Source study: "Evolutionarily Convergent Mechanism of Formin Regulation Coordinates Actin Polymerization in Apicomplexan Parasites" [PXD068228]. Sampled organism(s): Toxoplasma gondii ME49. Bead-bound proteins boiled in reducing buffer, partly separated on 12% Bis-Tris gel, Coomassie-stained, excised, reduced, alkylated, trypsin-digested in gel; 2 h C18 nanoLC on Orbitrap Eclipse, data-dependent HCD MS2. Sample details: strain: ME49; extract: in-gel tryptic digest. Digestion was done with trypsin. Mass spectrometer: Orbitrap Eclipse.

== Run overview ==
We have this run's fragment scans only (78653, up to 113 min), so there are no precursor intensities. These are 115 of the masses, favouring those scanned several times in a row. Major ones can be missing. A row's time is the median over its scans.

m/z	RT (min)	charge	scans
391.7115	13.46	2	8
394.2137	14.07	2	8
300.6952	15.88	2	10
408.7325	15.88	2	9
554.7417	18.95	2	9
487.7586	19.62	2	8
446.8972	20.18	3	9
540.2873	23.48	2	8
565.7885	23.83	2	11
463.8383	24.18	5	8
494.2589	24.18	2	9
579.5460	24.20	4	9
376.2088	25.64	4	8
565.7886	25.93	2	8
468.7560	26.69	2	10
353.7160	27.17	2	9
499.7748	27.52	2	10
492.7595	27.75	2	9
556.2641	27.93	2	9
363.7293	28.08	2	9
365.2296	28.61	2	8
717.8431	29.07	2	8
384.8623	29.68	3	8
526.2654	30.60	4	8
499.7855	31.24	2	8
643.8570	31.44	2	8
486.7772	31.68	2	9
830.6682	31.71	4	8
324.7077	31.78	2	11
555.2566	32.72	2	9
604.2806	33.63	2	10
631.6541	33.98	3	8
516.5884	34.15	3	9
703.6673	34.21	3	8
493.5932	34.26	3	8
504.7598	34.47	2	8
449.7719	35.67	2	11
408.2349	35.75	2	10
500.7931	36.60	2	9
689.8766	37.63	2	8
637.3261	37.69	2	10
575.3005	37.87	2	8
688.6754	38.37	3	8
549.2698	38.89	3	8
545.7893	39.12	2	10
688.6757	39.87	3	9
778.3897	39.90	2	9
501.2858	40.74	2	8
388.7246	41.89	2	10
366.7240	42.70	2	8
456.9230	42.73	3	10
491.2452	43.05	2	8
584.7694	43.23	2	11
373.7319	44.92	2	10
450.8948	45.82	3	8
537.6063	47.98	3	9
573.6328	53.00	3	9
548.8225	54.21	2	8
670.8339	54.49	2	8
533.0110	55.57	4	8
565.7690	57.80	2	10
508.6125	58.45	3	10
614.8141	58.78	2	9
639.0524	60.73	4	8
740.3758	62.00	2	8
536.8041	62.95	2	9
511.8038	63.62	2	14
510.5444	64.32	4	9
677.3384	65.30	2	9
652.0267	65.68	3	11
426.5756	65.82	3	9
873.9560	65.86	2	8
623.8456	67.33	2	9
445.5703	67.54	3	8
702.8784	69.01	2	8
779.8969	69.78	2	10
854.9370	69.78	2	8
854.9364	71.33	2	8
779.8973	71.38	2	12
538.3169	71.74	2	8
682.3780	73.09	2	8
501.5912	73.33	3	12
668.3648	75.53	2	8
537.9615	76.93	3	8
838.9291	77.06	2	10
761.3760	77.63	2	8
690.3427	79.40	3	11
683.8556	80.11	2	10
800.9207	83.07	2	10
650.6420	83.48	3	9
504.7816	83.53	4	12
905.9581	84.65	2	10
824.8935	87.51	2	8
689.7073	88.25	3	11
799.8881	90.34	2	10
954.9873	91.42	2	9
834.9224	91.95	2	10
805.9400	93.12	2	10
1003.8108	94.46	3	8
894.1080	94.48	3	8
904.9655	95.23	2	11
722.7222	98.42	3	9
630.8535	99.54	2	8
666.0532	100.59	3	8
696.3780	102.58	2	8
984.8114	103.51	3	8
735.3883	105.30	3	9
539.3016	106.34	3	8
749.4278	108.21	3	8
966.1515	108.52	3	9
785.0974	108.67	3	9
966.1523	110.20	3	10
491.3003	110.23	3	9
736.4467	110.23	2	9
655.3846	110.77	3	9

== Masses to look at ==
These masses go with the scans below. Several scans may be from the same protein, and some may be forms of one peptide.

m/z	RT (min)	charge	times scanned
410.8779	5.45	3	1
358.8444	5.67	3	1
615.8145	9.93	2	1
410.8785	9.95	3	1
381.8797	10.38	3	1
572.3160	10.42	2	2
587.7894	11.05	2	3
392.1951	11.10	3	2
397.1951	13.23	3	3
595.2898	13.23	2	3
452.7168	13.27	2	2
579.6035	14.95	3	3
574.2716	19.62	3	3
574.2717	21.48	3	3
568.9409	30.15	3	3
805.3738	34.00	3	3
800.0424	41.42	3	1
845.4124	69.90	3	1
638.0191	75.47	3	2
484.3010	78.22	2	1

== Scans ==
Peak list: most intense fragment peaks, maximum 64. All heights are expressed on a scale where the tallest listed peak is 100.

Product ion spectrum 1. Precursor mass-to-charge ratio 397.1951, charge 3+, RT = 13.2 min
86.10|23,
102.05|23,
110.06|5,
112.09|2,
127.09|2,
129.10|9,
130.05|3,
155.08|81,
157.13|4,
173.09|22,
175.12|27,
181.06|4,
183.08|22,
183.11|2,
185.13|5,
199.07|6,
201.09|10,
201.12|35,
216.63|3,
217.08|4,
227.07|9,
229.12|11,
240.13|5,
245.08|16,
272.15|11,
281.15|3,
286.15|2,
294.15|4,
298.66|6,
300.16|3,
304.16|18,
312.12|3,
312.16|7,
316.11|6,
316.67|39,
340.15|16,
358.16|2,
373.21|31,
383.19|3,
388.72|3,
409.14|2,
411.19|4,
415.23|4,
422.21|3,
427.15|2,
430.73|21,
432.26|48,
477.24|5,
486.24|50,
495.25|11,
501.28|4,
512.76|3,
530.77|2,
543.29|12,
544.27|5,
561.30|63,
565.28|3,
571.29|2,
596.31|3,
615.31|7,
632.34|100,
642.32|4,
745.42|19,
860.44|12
Best candidate: EAEDLAEKER
P(correct): 0.99
What each peak is:
632.34: y(5)
561.30: y(4)
486.24: y(8)-H2O++
432.26: y(3)
316.67: y(5)++
201.12: int(DL-CO)
373.21: y(6)++
175.12: y(1)
102.05: a(1)
86.10: L/I immonium
183.08: b(2)-H2O
173.09: a(2)
430.73: y(7)++
745.42: y(6)
304.16: y(2)
245.08: int(ED)
340.15: int(EDL-H2O)
860.44: y(7)
543.29: y(4)-H2O
272.15: y(4)-H2O++
495.25: y(8)++
229.12: int(DL)
201.09: b(2)
227.07: int(ED-H2O)
615.31: y(5)-NH3
316.11: int(AED)
185.13: int(LA)
544.27: y(4)-NH3
157.13: int(LA-CO)
217.08: int(ED-CO)
415.23: y(3)-NH3
281.15: y(4)++
422.21: y(7)-NH3++
300.16: int(DLA)
312.12: b(3)-H2O
216.63: y(3)++
358.16: int(EDL)
530.77: y(9)++
112.09: R-NH3 immonium
286.15: y(2)-H2O
427.15: b(4)-H2O

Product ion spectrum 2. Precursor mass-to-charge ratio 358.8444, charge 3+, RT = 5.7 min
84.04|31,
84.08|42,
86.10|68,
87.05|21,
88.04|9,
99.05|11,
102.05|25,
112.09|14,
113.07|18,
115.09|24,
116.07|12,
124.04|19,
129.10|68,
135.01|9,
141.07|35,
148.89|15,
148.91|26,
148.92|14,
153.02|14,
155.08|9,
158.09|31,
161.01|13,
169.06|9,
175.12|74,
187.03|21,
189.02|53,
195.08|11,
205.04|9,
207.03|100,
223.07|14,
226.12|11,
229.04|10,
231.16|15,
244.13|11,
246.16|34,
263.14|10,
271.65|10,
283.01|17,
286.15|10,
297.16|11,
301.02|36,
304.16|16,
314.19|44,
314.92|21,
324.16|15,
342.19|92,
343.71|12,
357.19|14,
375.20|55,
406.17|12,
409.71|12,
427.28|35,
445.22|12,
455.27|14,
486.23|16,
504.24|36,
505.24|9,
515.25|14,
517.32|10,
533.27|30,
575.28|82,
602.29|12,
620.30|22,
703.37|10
Best candidate: NAADKAEAER
P(correct): 0.99
What each peak is:
575.28: y(5)
175.12: y(1)
375.20: y(3)
84.08: K-NH3 immonium
504.24: y(4)
84.04: E-H2O immonium
158.09: a(2)
102.05: E immonium
87.05: a(1)
304.16: y(2)
486.23: y(4)-H2O
112.09: R-NH3 immonium
357.19: y(3)-H2O
409.71: y(7)++
445.22: y(8)++
286.15: y(2)-H2O
703.37: y(6)
169.06: b(2)-NH3
88.04: D immonium

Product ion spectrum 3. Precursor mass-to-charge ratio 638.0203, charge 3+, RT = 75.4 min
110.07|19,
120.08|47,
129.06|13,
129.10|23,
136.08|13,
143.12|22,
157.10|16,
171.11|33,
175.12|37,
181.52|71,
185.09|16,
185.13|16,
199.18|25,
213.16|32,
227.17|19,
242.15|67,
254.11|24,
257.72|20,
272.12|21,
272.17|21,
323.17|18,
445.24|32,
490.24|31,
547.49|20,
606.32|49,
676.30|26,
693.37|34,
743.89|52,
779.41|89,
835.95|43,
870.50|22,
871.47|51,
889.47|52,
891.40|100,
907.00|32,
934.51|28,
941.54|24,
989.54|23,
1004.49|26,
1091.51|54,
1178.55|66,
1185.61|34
Best candidate: VAALATSLDEAKEEIVPR
P(correct): 0.99
What each peak is:
779.41: y(14)++
242.15: b(3)
743.89: y(13)++
871.47: y(16)++
835.95: y(15)++
175.12: y(1)
1185.61: y(10)
693.37: y(12)++
171.11: b(2)
907.00: y(17)++
941.54: y(8)
143.12: a(2)
870.50: y(7)
272.17: y(2)

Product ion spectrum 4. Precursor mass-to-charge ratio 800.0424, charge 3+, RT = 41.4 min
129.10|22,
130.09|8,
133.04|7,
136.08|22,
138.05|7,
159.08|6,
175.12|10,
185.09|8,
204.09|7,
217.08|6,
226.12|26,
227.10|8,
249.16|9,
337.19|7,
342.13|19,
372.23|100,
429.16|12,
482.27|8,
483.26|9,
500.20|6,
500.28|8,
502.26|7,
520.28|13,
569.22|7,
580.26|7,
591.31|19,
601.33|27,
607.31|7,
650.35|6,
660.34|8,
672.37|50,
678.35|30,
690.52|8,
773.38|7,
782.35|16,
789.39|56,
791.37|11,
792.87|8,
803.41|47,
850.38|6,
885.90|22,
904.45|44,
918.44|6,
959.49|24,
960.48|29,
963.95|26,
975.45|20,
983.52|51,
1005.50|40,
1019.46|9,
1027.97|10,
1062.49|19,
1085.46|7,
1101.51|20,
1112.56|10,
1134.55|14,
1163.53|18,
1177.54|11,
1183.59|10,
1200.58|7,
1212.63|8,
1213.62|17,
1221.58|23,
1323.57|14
Best candidate: YDKLASPEDSASETTMATQPQK
P(correct): 0.99
What each peak is:
372.23: y(3)
672.37: y(6)
803.41: y(7)
1005.50: y(9)
678.35: b(6)
601.33: y(5)
226.12: int(QP)
1221.58: y(11)
129.10: y(1)-H2O
136.08: Y immonium
591.31: b(5)
342.13: int(PED)
1134.55: y(10)
520.28: b(4)
429.16: int(SPED)
1177.54: b(11)
1019.46: b(9)
483.26: y(4)-NH3
130.09: y(1)-NH3
227.10: int(PE)
482.27: y(4)-H2O
185.09: int(SP)
660.34: b(6)-H2O
500.28: y(4)
502.26: b(4)-H2O
580.26: b(11)-H2O++
159.08: int(AS)
650.35: a(6)
500.20: int(PEDSA)
217.08: int(SE)

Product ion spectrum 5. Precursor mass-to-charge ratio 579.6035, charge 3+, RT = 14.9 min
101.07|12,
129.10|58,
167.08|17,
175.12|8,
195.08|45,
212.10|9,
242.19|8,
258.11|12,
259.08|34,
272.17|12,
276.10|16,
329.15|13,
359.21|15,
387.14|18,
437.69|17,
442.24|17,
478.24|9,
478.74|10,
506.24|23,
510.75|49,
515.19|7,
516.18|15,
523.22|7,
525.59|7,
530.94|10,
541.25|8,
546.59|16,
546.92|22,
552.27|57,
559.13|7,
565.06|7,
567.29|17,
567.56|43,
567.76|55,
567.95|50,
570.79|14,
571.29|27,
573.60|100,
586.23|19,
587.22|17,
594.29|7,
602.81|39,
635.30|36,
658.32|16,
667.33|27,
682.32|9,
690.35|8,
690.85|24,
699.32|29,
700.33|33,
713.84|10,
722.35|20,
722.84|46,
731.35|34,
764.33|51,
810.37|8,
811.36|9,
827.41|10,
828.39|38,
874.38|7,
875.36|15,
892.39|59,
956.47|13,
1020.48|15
Best candidate: QM[Oxidation]QEALKQEEM[Oxidation]SPR
P(correct): 0.99
What each peak is:
573.60: prec-H2O+++
892.39: y(7)
764.33: y(6)
510.75: y(8)++
722.84: y(12)-NH3++
602.81: y(10)++
828.39: b(7)-NH3
259.08: b(2)-NH3
731.35: y(12)++
700.33: y(6)-CH4SO
699.32: b(6)-H2O
667.33: y(11)++
506.24: y(4)
722.35: y(12)-H2O++
586.23: b(5)-H2O
387.14: b(3)-NH3
567.29: y(9)++
587.22: b(5)-NH3
437.69: y(7)-H2O++
442.24: y(4)-CH4SO
276.10: b(2)
658.32: y(11)-H2O++
1020.48: y(8)
875.36: y(7)-NH3
516.18: b(4)-NH3
359.21: y(3)
329.15: int(QEA)
272.17: y(2)
101.07: a(1)
258.11: int(QE)
478.74: y(8)-CH4SO++
827.41: b(7)-H2O
478.24: b(8)-H2O++
212.10: b(2)-CH4SO
175.12: y(1)
242.19: int(LK)
594.29: y(10)-NH3++
874.38: y(7)-H2O
515.19: b(4)-H2O

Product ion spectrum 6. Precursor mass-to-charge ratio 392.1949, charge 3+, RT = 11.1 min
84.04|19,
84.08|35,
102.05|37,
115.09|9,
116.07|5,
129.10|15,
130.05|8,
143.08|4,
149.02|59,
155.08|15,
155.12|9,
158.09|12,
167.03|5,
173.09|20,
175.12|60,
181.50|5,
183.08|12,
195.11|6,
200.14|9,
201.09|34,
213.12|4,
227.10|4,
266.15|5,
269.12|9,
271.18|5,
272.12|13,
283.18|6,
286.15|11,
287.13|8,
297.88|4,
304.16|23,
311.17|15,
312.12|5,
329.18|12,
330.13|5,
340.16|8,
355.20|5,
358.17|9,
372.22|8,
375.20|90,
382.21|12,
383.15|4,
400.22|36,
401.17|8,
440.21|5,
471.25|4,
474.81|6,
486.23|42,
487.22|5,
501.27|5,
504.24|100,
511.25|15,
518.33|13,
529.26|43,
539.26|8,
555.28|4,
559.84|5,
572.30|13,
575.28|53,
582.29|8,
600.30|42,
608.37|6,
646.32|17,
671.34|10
Best candidate: KAEAEAAEAER
P(correct): 0.99
What each peak is:
504.24: y(4)
375.20: y(3)
175.12: y(1)
575.28: y(5)
529.26: b(5)
486.23: y(4)-H2O
600.30: b(6)
102.05: E immonium
400.22: b(4)
84.08: K-NH3 immonium
201.09: int(AE)
304.16: y(2)
173.09: int(AE-CO)
84.04: E-H2O immonium
646.32: y(6)
511.25: b(5)-H2O
311.17: b(3)-H2O
272.12: int(AEA)
572.30: a(6)
329.18: b(3)
158.09: y(1)-NH3
183.08: int(AE-H2O)
382.21: b(4)-H2O
286.15: y(2)-H2O
671.34: b(7)
115.09: int(AA-CO)
358.17: y(3)-NH3
200.14: b(2)
582.29: b(6)-H2O
287.13: y(2)-NH3
372.22: a(4)
401.17: int(AEAE)
330.13: int(EAE)
501.27: a(5)
312.12: int(EAE-H2O)
143.08: int(AA)

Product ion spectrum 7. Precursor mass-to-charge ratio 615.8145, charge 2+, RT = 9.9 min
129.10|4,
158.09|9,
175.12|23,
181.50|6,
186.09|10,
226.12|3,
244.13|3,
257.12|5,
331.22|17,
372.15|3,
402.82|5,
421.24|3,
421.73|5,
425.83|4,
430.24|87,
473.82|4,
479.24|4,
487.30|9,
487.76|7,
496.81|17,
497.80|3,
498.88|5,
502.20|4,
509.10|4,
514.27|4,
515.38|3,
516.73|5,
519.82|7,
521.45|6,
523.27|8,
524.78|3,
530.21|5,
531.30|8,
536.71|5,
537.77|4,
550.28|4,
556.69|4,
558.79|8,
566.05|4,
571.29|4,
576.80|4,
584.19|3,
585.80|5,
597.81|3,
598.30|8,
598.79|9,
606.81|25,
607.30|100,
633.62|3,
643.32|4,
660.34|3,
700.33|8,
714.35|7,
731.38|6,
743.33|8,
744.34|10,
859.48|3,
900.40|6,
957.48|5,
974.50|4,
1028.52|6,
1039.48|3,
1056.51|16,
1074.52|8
Relative to scan 2, this peptide measures about 156.10 Da heavier. The peaks in common include scan 2's y(1). Moved by the same mass, divided by the ion's charge: scan 2's y(3) to 531.30 (y(4) here), y(4) to 660.34 (y(5) here), y(5) to 731.38 (y(6) here), y(6) to 859.48 (y(7) here), y(7)++ to 487.76 (y(8)++ here).
Best candidate: NAADKAEAERR
P(correct): 0.99
What each peak is:
607.30: prec-NH3++
430.24: y(7)++
606.81: prec-H2O++
175.12: y(1)
331.22: y(2)
1056.51: b(10)
186.09: b(2)
158.09: a(2)
523.27: y(9)++
558.79: y(10)++
700.33: b(7)
531.30: y(4)
487.76: y(8)++
714.35: y(6)-NH3
1028.52: y(9)-NH3
900.40: b(9)
731.38: y(6)
421.73: y(7)-NH3++
957.48: y(8)-NH3
257.12: b(3)
643.32: y(5)-NH3
571.29: b(6)
550.28: y(10)-NH3++
514.27: y(4)-NH3
479.24: y(8)-NH3++
974.50: y(8)
1039.48: b(10)-NH3
372.15: b(4)
660.34: y(5)
859.48: y(7)
421.24: y(7)-H2O++
244.13: int(DK)

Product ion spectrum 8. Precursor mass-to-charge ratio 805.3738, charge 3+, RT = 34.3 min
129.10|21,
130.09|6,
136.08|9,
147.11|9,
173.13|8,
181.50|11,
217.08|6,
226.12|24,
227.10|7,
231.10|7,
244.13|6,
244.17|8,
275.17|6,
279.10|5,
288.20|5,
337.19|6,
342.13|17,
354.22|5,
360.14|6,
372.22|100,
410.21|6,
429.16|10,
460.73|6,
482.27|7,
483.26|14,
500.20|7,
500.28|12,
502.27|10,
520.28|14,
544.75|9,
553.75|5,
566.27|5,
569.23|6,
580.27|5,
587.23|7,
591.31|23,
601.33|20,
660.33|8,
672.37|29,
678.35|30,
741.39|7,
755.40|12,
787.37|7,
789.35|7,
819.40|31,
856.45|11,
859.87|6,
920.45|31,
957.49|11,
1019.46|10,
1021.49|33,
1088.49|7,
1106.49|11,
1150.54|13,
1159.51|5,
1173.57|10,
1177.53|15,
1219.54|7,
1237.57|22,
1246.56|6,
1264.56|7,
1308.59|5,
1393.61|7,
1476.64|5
Compared with scan 4, this peptide measures about 15.99 Da heavier. The peaks in common include that scan's b(5), b(6), b(9), b(11), y(3), y(4), y(5) and y(6). Shifted by that mass: that scan's y(7) to 819.40, y(9) to 1021.49, y(10) to 1150.54, y(11) to 1237.57.
Best candidate: YDKLASPEDSASETTM[Oxidation]ATQPQK
P(correct): 0.99
What each peak is:
372.22: y(3)
1021.49: y(9)
920.45: y(8)
819.40: y(7)
678.35: b(6)
672.37: y(6)
226.12: int(QP)
591.31: b(5)
1237.57: y(11)
129.10: y(1)-H2O
601.33: y(5)
342.13: int(PED)
1177.53: b(11)
520.28: b(4)
483.26: y(4)-NH3
1150.54: y(10)
500.28: y(4)
755.40: y(7)-CH4SO
1106.49: b(10)
856.45: y(8)-CH4SO
1019.46: b(9)
1173.57: y(11)-CH4SO
502.27: b(4)-H2O
429.16: int(SPED)
136.08: Y immonium
147.11: y(1)
544.75: b(10)-H2O++
660.33: b(6)-H2O
1088.49: b(10)-H2O
482.27: y(4)-H2O
1219.54: y(11)-H2O
587.23: int(PEDSAS)
1393.61: b(13)
231.10: int(ET)
789.35: b(15)-H2O++
1264.56: b(12)
227.10: int(PE)
217.08: int(SE)
275.17: y(2)
859.87: y(16)-H2O++
244.13: int(DK)
130.09: y(1)-NH3
460.73: y(8)++
1246.56: b(12)-H2O
410.21: y(7)++
1159.51: b(11)-H2O
553.75: b(10)++
279.10: b(2)
1476.64: b(14)-H2O
1308.59: y(12)
580.27: b(11)-H2O++

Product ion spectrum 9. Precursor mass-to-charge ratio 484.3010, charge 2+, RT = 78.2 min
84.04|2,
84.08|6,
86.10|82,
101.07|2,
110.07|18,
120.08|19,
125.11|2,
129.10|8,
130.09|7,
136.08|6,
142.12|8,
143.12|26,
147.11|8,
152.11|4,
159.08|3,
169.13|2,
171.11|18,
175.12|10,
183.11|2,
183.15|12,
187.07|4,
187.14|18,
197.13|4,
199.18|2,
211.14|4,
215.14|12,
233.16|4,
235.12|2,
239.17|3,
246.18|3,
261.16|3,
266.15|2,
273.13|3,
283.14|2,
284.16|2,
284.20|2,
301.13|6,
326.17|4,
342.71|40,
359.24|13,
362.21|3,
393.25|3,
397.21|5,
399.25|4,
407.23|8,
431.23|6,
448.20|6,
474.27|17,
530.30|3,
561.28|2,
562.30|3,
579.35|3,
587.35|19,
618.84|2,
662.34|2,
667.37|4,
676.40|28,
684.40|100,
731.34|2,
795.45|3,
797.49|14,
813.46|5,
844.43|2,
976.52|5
Best candidate: GILPLDAIR
P(correct): 0.99
What each peak is:
684.40: y(6)
86.10: L/I immonium
342.71: y(6)++
143.12: a(2)
587.35: y(5)
171.11: b(2)
474.27: y(4)
797.49: y(7)
359.24: y(3)
183.15: int(LP-CO)
175.12: y(1)
397.21: int(PLDA)
211.14: int(LP)
187.07: int(DA)
667.37: y(6)-NH3
399.25: y(7)++
326.17: int(PLD)
159.08: int(DA-CO)
284.20: b(3)
Another precursor seems to contribute: LTLFYHPSVFVK [z=3] - y(1) 147.11, b(2) 215.14, y(2) 246.18, y(3) 393.25, y(5) 579.35, y(6) 676.40, y(7) 813.46, y(8) 976.52

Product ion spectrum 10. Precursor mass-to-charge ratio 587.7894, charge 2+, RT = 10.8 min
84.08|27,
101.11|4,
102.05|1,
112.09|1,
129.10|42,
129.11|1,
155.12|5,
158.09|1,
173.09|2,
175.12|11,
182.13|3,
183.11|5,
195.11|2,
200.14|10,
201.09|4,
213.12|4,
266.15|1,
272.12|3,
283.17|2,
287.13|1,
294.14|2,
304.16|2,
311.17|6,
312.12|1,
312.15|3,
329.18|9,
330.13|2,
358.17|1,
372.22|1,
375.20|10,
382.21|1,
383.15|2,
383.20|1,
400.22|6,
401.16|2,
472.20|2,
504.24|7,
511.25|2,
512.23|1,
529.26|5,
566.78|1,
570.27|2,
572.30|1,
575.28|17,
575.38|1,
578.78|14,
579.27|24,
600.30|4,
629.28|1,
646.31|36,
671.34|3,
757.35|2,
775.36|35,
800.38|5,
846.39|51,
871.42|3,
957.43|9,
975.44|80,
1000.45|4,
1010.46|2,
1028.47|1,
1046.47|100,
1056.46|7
The same neutral mass as scan 6, in a different charge state and at about the same time. The peaks in common include that scan's b(6), b(7), y(1), y(2), y(3), y(4), y(5) and y(6).
Best candidate: KAEAEAAEAER
P(correct): 0.99
What each peak is:
1046.47: y(10)
975.44: y(9)
846.39: y(8)
646.31: y(6)
775.36: y(7)
84.08: K-NH3 immonium
579.27: prec-NH3++
575.28: y(5)
578.78: prec-H2O++
175.12: y(1)
200.14: b(2)
375.20: y(3)
957.43: y(9)-H2O
329.18: b(3)
504.24: y(4)
311.17: b(3)-H2O
400.22: b(4)
529.26: b(5)
800.38: b(8)
183.11: b(2)-NH3
201.09: int(AE)
600.30: b(6)
1000.45: b(10)
101.11: a(1)
312.15: b(3)-NH3
871.42: b(9)
182.13: b(2)-H2O
272.12: int(AEA)
671.34: b(7)
401.16: int(AEAE)
757.35: y(7)-H2O
511.25: b(5)-H2O
304.16: y(2)
173.09: int(AE-CO)
330.13: int(EAE)
372.22: a(4)
1028.47: y(10)-H2O
287.13: y(2)-NH3
512.23: b(5)-NH3
129.11: R immonium
382.21: b(4)-H2O
158.09: y(1)-NH3
358.17: y(3)-NH3
102.05: E immonium
312.12: int(EAE-H2O)
112.09: R-NH3 immonium
629.28: y(6)-NH3
572.30: a(6)

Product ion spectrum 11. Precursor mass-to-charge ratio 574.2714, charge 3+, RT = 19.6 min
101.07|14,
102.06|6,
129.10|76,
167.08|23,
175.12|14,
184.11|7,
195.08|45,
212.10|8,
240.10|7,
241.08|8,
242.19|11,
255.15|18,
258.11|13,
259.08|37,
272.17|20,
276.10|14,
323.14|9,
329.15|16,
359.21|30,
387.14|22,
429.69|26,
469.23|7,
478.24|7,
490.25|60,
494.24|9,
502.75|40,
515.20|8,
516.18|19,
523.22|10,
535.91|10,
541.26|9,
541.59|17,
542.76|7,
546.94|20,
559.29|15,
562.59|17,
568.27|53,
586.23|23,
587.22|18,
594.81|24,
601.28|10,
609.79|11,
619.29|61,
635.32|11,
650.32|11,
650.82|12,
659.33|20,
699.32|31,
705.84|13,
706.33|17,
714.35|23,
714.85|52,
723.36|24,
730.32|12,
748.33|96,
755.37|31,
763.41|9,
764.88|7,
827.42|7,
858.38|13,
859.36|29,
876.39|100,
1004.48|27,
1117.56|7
Against scan 5, this peptide measures about 16.00 Da lighter. The peaks in common include that scan's b(2), y(1), y(2) and y(3). Moved by the same mass, divided by the ion's charge: scan 5's y(4) to 490.25, y(6) to 748.33, y(7) to 876.39, y(8) to 1004.48, y(8)++ to 502.75.
Best candidate: QM[Oxidation]QEALKQEEMSPR
P(correct): 0.99
What each peak is:
876.39: y(7)
748.33: y(6)
619.29: y(5)
490.25: y(4)
568.27: prec-H2O+++
714.85: y(12)-NH3++
502.75: y(8)++
259.08: b(2)-NH3
699.32: b(6)-H2O
359.21: y(3)
859.36: y(7)-NH3
1004.48: y(8)
429.69: y(7)-H2O++
723.36: y(12)++
594.81: y(10)++
586.23: b(5)-H2O
714.35: y(12)-H2O++
387.14: b(3)-NH3
272.17: y(2)
659.33: y(11)++
516.18: b(4)-NH3
255.15: y(2)-NH3
587.22: b(5)-NH3
329.15: int(QEA)
559.29: y(9)++
276.10: b(2)
101.07: a(1)
175.12: y(1)
858.38: y(7)-H2O
258.11: int(QE)
650.82: y(11)-NH3++
730.32: y(6)-H2O
650.32: y(11)-H2O++
242.19: int(LK)
601.28: y(5)-H2O
494.24: y(8)-NH3++
212.10: b(2)-CH4SO
515.20: b(4)-H2O
1117.56: y(9)
240.10: int(QE-H2O)
542.76: b(9)-H2O++
478.24: b(8)-H2O++
102.06: E immonium

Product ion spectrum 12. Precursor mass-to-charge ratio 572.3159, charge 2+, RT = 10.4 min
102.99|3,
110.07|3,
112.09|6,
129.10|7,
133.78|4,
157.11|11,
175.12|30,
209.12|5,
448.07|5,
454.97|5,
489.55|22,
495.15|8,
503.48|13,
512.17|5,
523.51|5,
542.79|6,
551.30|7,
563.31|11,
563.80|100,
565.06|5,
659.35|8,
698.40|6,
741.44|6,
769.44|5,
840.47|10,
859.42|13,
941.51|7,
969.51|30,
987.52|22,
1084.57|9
Best candidate: RKAEAAAAAER
P(correct): 0.99
What each peak is:
563.80: prec-NH3++
175.12: y(1)
969.51: b(10)
987.52: y(10)
859.42: y(9)
563.31: prec-H2O++
157.11: y(1)-H2O
840.47: b(9)
659.35: y(7)
941.51: a(10)
112.09: R-NH3 immonium
741.44: a(8)
698.40: b(7)
769.44: b(8)

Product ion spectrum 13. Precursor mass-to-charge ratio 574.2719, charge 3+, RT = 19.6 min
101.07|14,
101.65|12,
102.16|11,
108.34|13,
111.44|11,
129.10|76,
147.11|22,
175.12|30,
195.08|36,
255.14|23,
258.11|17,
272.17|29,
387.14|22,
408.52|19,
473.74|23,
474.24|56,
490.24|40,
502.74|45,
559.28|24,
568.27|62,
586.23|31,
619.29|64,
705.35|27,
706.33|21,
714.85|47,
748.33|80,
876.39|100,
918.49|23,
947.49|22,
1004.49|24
The same precursor as scan 11 and at about the same time. The peaks in common include scan 11's y(2), y(4), y(5), y(6), y(7), y(8), y(8)++ and y(9)++.
Best candidate: QM[Oxidation]QEALKQEEMSPR
P(correct): 0.99
What each peak is:
876.39: y(7)
748.33: y(6)
619.29: y(5)
568.27: prec-H2O+++
714.85: y(12)-NH3++
502.74: y(8)++
490.24: y(4)
586.23: b(5)-H2O
175.12: y(1)
272.17: y(2)
559.28: y(9)++
1004.49: y(8)
255.14: y(2)-NH3
387.14: b(3)-NH3
258.11: int(QE)
101.07: a(1)

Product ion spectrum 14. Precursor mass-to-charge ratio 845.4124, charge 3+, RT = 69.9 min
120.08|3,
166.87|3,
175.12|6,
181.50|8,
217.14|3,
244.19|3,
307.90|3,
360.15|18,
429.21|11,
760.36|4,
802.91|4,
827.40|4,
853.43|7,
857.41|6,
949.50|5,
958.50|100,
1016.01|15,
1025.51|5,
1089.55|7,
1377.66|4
Best candidate: SGDPFDPLTARPPSAPAPPSSANER
P(correct): 0.90
What each peak is:
958.50: y(19)++
360.15: int(DPF)
1016.01: y(20)++
429.21: y(8)++
1089.55: y(21)++
853.43: y(17)++
857.41: y(8)
175.12: y(1)
949.50: y(19)-H2O++
1025.51: y(10)
802.91: y(16)++
760.36: y(7)
1377.66: y(14)
120.08: F immonium

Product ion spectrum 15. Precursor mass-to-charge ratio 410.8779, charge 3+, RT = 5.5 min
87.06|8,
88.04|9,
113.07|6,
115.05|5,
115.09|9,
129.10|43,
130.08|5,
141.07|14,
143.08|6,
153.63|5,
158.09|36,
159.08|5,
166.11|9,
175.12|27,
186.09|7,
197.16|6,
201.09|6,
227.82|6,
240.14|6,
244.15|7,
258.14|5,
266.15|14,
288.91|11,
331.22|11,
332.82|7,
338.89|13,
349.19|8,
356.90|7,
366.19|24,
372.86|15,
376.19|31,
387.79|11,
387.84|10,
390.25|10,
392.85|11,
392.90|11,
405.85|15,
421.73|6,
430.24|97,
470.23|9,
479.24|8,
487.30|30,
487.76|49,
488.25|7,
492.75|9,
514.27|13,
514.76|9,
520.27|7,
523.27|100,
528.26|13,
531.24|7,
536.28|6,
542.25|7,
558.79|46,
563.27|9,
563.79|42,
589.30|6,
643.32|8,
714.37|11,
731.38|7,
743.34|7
Same neutral mass as scan 7, in a different charge state, but 4 min earlier. Recurring here: scan 7's b(2), y(1), y(2), y(6), y(7)++, y(8)++, y(9)++ and y(10)++.
Best candidate: NAADKAEAERR
P(correct): 0.99
What each peak is:
523.27: y(9)++
430.24: y(7)++
487.76: y(8)++
558.79: y(10)++
158.09: a(2)
175.12: y(1)
366.19: y(6)++
372.86: y(10)+++
266.15: y(4)++
514.27: y(4)-NH3
331.22: y(2)
514.76: y(9)-NH3++
115.09: int(AA-CO)
88.04: D immonium
166.11: y(2)++
349.19: y(9)+++
643.32: y(5)-NH3
87.06: a(1)
479.24: y(8)-NH3++
731.38: y(6)
186.09: b(2)
421.73: y(7)-NH3++
201.09: int(AE)
143.08: int(AA)

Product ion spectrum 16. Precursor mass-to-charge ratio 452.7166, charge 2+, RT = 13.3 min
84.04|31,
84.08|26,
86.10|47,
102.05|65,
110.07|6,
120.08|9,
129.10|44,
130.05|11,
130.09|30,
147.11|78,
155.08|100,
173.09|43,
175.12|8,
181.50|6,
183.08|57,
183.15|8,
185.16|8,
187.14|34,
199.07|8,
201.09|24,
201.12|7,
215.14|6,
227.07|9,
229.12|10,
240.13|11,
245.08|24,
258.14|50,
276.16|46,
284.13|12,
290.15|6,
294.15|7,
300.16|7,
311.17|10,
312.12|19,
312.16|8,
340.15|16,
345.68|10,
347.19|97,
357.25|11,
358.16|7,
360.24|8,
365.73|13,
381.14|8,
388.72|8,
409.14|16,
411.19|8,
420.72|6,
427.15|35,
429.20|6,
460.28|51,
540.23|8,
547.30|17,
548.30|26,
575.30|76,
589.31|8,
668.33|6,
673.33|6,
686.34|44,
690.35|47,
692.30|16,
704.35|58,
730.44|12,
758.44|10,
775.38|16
Against scan 1, the neutral mass is about 285.14 Da lighter. The peaks in common include scan 1's b(2). Shifted by that mass: that scan's y(3) to 147.11 (y(1) here), y(4) to 276.16 (y(2) here), y(5) to 347.19 (y(3) here), y(6) to 460.28 (y(4) here), y(7) to 575.30 (y(5) here).
Best candidate: EAEDLAEK
P(correct): 0.99
What each peak is:
347.19: y(3)
147.11: y(1)
575.30: y(5)
102.05: a(1)
704.35: y(6)
183.08: b(2)-H2O
460.28: y(4)
258.14: y(2)-H2O
86.10: L/I immonium
276.16: y(2)
129.10: y(1)-H2O
686.34: y(6)-H2O
173.09: a(2)
427.15: b(4)-H2O
84.04: E-H2O immonium
130.09: y(1)-NH3
84.08: K-NH3 immonium
245.08: int(ED)
201.09: b(2)
312.12: b(3)-H2O
340.15: int(EDL-H2O)
775.38: y(7)
229.12: int(DL)
227.07: int(ED-H2O)
540.23: b(5)-H2O
201.12: int(DL-CO)
300.16: int(DLA)
358.16: int(EDL)
429.20: int(AEDL)

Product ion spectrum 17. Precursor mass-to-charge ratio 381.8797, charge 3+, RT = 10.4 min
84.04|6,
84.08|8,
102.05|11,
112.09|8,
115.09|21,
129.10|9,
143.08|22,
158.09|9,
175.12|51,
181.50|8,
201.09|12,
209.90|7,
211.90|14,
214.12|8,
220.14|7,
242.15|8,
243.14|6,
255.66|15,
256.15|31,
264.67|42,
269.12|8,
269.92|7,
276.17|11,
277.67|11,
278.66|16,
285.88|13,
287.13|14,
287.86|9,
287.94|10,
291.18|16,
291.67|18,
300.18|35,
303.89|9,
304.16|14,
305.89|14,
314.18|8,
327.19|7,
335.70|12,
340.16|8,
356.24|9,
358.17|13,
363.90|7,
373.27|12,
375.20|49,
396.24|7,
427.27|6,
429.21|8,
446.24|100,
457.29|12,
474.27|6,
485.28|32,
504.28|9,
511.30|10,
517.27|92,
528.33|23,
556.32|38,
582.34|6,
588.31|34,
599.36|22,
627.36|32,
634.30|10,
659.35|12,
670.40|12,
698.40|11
The same neutral mass as scan 12, in a different charge state and at about the same time. Recurring here: that scan's b(7), y(1) and y(7).
Best candidate: RKAEAAAAAER
P(correct): 0.99
What each peak is:
446.24: y(4)
517.27: y(5)
175.12: y(1)
375.20: y(3)
556.32: b(5)
588.31: y(6)
627.36: b(6)
485.28: b(4)
528.33: a(5)
143.08: int(AA)
599.36: a(6)
115.09: int(AA-CO)
278.66: b(5)++
304.16: y(2)
287.13: y(2)-NH3
358.17: y(3)-NH3
670.40: a(7)
659.35: y(7)
457.29: a(4)
201.09: int(AE)
102.05: E immonium
698.40: b(7)
158.09: y(1)-NH3
356.24: b(3)
429.21: y(4)-NH3
84.08: K-NH3 immonium
112.09: R-NH3 immonium
214.12: int(AAA)
314.18: b(6)++
84.04: E-H2O immonium
243.14: b(4)++

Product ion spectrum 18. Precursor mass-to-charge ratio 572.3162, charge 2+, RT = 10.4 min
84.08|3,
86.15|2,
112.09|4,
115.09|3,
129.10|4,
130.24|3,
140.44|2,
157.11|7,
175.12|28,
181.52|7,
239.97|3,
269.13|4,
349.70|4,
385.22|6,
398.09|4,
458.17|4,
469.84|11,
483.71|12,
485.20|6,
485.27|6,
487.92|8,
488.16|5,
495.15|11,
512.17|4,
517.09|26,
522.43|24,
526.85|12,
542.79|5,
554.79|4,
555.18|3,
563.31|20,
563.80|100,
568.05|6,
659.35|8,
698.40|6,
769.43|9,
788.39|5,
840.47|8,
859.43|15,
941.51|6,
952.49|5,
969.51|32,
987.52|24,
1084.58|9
Same neutral mass as scan 17, at another charge and at about the same time. Shared peaks include scan 17's b(7), y(1) and y(7).
Best candidate: RKAEAAAAAER
P(correct): 0.99
What each peak is:
563.80: prec-NH3++
969.51: b(10)
175.12: y(1)
987.52: y(10)
563.31: prec-H2O++
859.43: y(9)
769.43: b(8)
840.47: b(9)
659.35: y(7)
157.11: y(1)-H2O
385.22: b(8)++
698.40: b(7)
952.49: b(10)-NH3
788.39: y(8)
112.09: R-NH3 immonium
349.70: b(7)++
84.08: K-NH3 immonium

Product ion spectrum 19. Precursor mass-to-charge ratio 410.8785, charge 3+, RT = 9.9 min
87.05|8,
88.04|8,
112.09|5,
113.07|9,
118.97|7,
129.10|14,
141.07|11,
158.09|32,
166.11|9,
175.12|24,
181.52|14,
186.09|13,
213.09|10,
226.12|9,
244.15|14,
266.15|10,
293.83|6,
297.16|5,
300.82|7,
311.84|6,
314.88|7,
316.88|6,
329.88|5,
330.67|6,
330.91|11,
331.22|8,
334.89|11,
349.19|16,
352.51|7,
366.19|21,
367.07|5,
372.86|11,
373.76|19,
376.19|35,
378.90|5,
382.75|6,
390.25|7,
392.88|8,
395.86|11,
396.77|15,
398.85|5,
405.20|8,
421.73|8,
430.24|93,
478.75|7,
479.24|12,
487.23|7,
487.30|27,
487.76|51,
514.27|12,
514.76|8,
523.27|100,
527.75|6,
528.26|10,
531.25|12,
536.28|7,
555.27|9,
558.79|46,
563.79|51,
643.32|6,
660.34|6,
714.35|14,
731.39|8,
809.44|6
Same neutral mass as scan 7, in a different charge state and at about the same time. The peaks in common include scan 7's y(1), y(2), y(5), y(6), y(7)++, y(8)++, y(9)++ and y(10)++.
Best candidate: NAADKAEAERR
P(correct): 0.99
What each peak is:
523.27: y(9)++
430.24: y(7)++
487.76: y(8)++
558.79: y(10)++
158.09: a(2)
175.12: y(1)
366.19: y(6)++
349.19: y(9)+++
714.35: y(6)-NH3
186.09: b(2)
479.24: y(8)-NH3++
514.27: y(4)-NH3
372.86: y(10)+++
266.15: y(4)++
166.11: y(2)++
405.20: prec-NH3+++
514.76: y(9)-NH3++
88.04: D immonium
421.73: y(7)-NH3++
731.39: y(6)
331.22: y(2)
87.05: a(1)
478.75: y(8)-H2O++
660.34: y(5)
643.32: y(5)-NH3
330.67: y(5)++
112.09: R-NH3 immonium

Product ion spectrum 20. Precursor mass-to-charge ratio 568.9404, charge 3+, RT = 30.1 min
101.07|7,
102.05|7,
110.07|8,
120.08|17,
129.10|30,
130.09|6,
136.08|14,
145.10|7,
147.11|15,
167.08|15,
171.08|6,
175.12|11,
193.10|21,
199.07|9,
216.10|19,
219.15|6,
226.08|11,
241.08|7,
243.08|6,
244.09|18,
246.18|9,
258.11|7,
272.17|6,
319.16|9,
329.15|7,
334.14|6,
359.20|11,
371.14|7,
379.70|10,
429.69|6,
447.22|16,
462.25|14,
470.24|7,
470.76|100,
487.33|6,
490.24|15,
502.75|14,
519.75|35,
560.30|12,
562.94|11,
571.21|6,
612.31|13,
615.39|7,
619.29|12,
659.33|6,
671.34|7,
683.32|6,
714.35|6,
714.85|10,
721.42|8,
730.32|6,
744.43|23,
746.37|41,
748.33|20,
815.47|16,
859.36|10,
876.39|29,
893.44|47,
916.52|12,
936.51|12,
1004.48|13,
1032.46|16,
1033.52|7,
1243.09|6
Against scan 11, this peptide measures about 15.99 Da lighter. Shared peaks include scan 11's y(3), y(4), y(5), y(6), y(7), y(8), y(8)++ and y(11)++.
Best candidate: QMQEALKQEEMSPR
P(correct): 0.99
What each peak is:
876.39: y(7)
748.33: y(6)
490.24: y(4)
502.75: y(8)++
1004.48: y(8)
619.29: y(5)
562.94: prec-H2O+++
175.12: y(1)
359.20: y(3)
714.85: y(12)-NH3++
859.36: y(7)-NH3
101.07: a(1)
371.14: b(3)-NH3
470.24: b(8)-H2O++
329.15: int(QEA)
102.05: E immonium
571.21: b(5)-NH3
683.32: b(6)-H2O
272.17: y(2)
243.08: b(2)-NH3
714.35: y(12)-H2O++
429.69: y(7)-H2O++
659.33: y(11)++
730.32: y(6)-H2O

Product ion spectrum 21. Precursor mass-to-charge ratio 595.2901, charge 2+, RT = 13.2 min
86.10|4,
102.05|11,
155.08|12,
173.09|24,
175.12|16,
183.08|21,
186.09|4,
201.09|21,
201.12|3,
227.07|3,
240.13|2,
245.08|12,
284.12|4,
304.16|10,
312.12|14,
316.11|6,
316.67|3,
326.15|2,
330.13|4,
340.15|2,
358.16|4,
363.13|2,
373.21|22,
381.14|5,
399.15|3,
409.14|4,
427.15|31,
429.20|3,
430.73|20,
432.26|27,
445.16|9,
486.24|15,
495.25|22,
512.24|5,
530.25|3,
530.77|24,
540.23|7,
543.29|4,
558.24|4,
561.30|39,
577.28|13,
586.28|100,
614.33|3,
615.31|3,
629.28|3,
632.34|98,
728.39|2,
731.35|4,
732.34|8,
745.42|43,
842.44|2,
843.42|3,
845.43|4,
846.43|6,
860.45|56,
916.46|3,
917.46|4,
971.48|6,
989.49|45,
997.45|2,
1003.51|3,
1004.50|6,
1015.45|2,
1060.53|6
Same neutral mass as scan 1, at another charge and at about the same time. Shared peaks include scan 1's y(5), y(5)++, y(6), y(6)++, y(7), y(7)++, y(8)++ and y(9)++.
Best candidate: EAEDLAEKER
P(correct): 0.99
What each peak is:
586.28: prec-H2O++
632.34: y(5)
860.45: y(7)
989.49: y(8)
745.42: y(6)
561.30: y(4)
427.15: b(4)-H2O
432.26: y(3)
173.09: a(2)
530.77: y(9)++
373.21: y(6)++
495.25: y(8)++
201.09: b(2)
183.08: b(2)-H2O
430.73: y(7)++
175.12: y(1)
486.24: y(8)-H2O++
312.12: b(3)-H2O
245.08: int(ED)
102.05: a(1)
304.16: y(2)
445.16: b(4)
540.23: b(5)-H2O
971.48: y(8)-H2O
1060.53: y(9)
316.11: int(AED)
330.13: b(3)
86.10: L/I immonium
543.29: y(4)-H2O
558.24: b(5)
358.16: int(EDL)
429.20: int(AEDL)
843.42: y(7)-NH3
316.67: y(5)++
615.31: y(5)-NH3
530.25: a(5)
227.07: int(ED-H2O)
629.28: b(6)
614.33: y(5)-H2O
997.45: b(9)-H2O
1015.45: b(9)
340.15: int(EDL-H2O)
842.44: y(7)-H2O
728.39: y(6)-NH3

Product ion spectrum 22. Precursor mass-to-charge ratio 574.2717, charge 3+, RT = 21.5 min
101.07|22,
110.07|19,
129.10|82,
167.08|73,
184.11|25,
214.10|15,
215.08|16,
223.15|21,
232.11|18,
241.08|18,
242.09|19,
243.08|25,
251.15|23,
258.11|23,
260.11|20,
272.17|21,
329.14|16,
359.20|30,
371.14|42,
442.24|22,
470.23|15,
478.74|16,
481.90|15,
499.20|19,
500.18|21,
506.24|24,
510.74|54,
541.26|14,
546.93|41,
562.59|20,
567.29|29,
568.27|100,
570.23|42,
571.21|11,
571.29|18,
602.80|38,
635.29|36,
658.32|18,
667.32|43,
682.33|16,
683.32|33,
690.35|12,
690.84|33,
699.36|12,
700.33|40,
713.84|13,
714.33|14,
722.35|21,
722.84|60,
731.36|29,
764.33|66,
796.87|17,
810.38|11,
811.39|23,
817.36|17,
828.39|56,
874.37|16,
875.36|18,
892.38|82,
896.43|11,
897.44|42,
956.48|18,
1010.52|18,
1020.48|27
Against scan 5, this peptide measures about 16.00 Da lighter. The peaks in common include that scan's y(6), y(7), y(8), y(8)++, y(9)++, y(10)++, y(11)++ and y(12)++. Moved by the same mass: scan 5's b(2) to 260.11.
Best candidate: QMQEALKQEEM[Oxidation]SPR
P(correct): 0.99
What each peak is:
568.27: prec-H2O+++
892.38: y(7)
764.33: y(6)
722.84: y(12)-NH3++
828.39: y(7)-CH4SO
510.74: y(8)++
667.32: y(11)++
371.14: b(3)-NH3
570.23: b(5)-H2O
700.33: y(6)-CH4SO
602.80: y(10)++
635.29: y(5)
683.32: b(6)-H2O
359.20: y(3)
567.29: y(9)++
731.36: y(12)++
1020.48: y(8)
243.08: b(2)-NH3
506.24: y(4)
258.11: int(QE)
101.07: a(1)
442.24: y(4)-CH4SO
500.18: b(4)-NH3
272.17: y(2)
722.35: y(12)-H2O++
260.11: b(2)
242.09: b(2)-H2O
499.20: b(4)-H2O
232.11: a(2)
956.48: y(8)-CH4SO
658.32: y(11)-H2O++
875.36: y(7)-NH3
796.87: y(13)++
874.37: y(7)-H2O
478.74: y(8)-CH4SO++
329.14: int(QEA)
470.23: b(8)-H2O++
699.36: y(12)-CH4SO++
571.21: b(5)-NH3

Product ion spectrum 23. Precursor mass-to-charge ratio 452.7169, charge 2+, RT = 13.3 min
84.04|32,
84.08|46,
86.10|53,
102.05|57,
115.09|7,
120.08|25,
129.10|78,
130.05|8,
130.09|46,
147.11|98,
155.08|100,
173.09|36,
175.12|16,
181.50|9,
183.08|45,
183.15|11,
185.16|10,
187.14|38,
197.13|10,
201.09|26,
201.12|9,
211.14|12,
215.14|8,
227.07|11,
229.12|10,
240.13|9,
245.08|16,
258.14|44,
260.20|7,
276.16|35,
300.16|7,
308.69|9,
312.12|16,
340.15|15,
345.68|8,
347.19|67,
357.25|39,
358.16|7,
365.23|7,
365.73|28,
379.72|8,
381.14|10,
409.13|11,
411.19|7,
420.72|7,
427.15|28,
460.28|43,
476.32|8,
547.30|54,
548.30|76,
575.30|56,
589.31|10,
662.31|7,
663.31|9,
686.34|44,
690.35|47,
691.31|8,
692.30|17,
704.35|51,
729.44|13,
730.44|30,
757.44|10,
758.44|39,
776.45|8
Same precursor as scan 16 and at about the same time. Recurring here: that scan's b(2), y(1), y(2), y(3), y(4), y(5) and y(6).
Best candidate: EAEDLAEK
P(correct): 0.99
What each peak is:
147.11: y(1)
129.10: y(1)-H2O
347.19: y(3)
102.05: a(1)
575.30: y(5)
86.10: L/I immonium
704.35: y(6)
130.09: y(1)-NH3
84.08: K-NH3 immonium
183.08: b(2)-H2O
686.34: y(6)-H2O
258.14: y(2)-H2O
460.28: y(4)
173.09: a(2)
276.16: y(2)
84.04: E-H2O immonium
427.15: b(4)-H2O
201.09: b(2)
245.08: int(ED)
312.12: b(3)-H2O
340.15: int(EDL-H2O)
227.07: int(ED-H2O)
229.12: int(DL)
201.12: int(DL-CO)
358.16: int(EDL)
300.16: int(DLA)

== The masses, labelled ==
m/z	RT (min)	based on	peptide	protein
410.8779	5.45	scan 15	NAADKAEAERR	GAP45
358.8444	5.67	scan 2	NAADKAEAER	GAP45
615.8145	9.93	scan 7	NAADKAEAERR	GAP45
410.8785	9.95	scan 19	NAADKAEAERR	GAP45
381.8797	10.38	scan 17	RKAEAAAAAER	GAP45
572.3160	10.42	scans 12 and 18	RKAEAAAAAER	GAP45
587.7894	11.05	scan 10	KAEAEAAEAER	GAP45
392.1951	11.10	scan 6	KAEAEAAEAER	GAP45
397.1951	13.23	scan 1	EAEDLAEKER	GAP45
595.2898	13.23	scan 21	EAEDLAEKER	GAP45
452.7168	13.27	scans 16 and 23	EAEDLAEK	GAP45
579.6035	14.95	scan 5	QM[Oxidation]QEALKQEEM[Oxidation]SPR	GAP45
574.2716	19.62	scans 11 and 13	QM[Oxidation]QEALKQEEMSPR	GAP45
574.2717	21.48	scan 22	QMQEALKQEEM[Oxidation]SPR	GAP45
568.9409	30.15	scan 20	QMQEALKQEEMSPR	GAP45
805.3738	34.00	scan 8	YDKLASPEDSASETTM[Oxidation]ATQPQK	GAP45
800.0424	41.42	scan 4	YDKLASPEDSASETTMATQPQK	GAP45
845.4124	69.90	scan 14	SGDPFDPLTARPPSAPAPPSSANER	ATPase, AFG1 family protein (A0A125YK82)
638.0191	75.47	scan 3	VAALATSLDEAKEEIVPR	ATPase, AFG1 family protein (A0A125YK82)
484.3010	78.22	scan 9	GILPLDAIR	ATPase, AFG1 family protein (A0A125YK82)

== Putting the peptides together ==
- Scans 1, 2, 4, 5, 6, 7, 8, 10, 11, 12, 13, 15, 16, 17, 18, 19, 20, 21, 22 and 23: 8 peptides of Gliding-associated protein 45 (GAP45, Q7Z289). These scans cover residues 17-26, 48-58, 80-90, 129-139, 142-155 and 158-179 of its 245 residues.
- Scans 3, 9 and 14: 3 peptides of ATPase, AFG1 family protein (TGME49_217020, A0A125YK82). These scans cover residues 178-202, 224-241 and 606-614 of its 708 residues.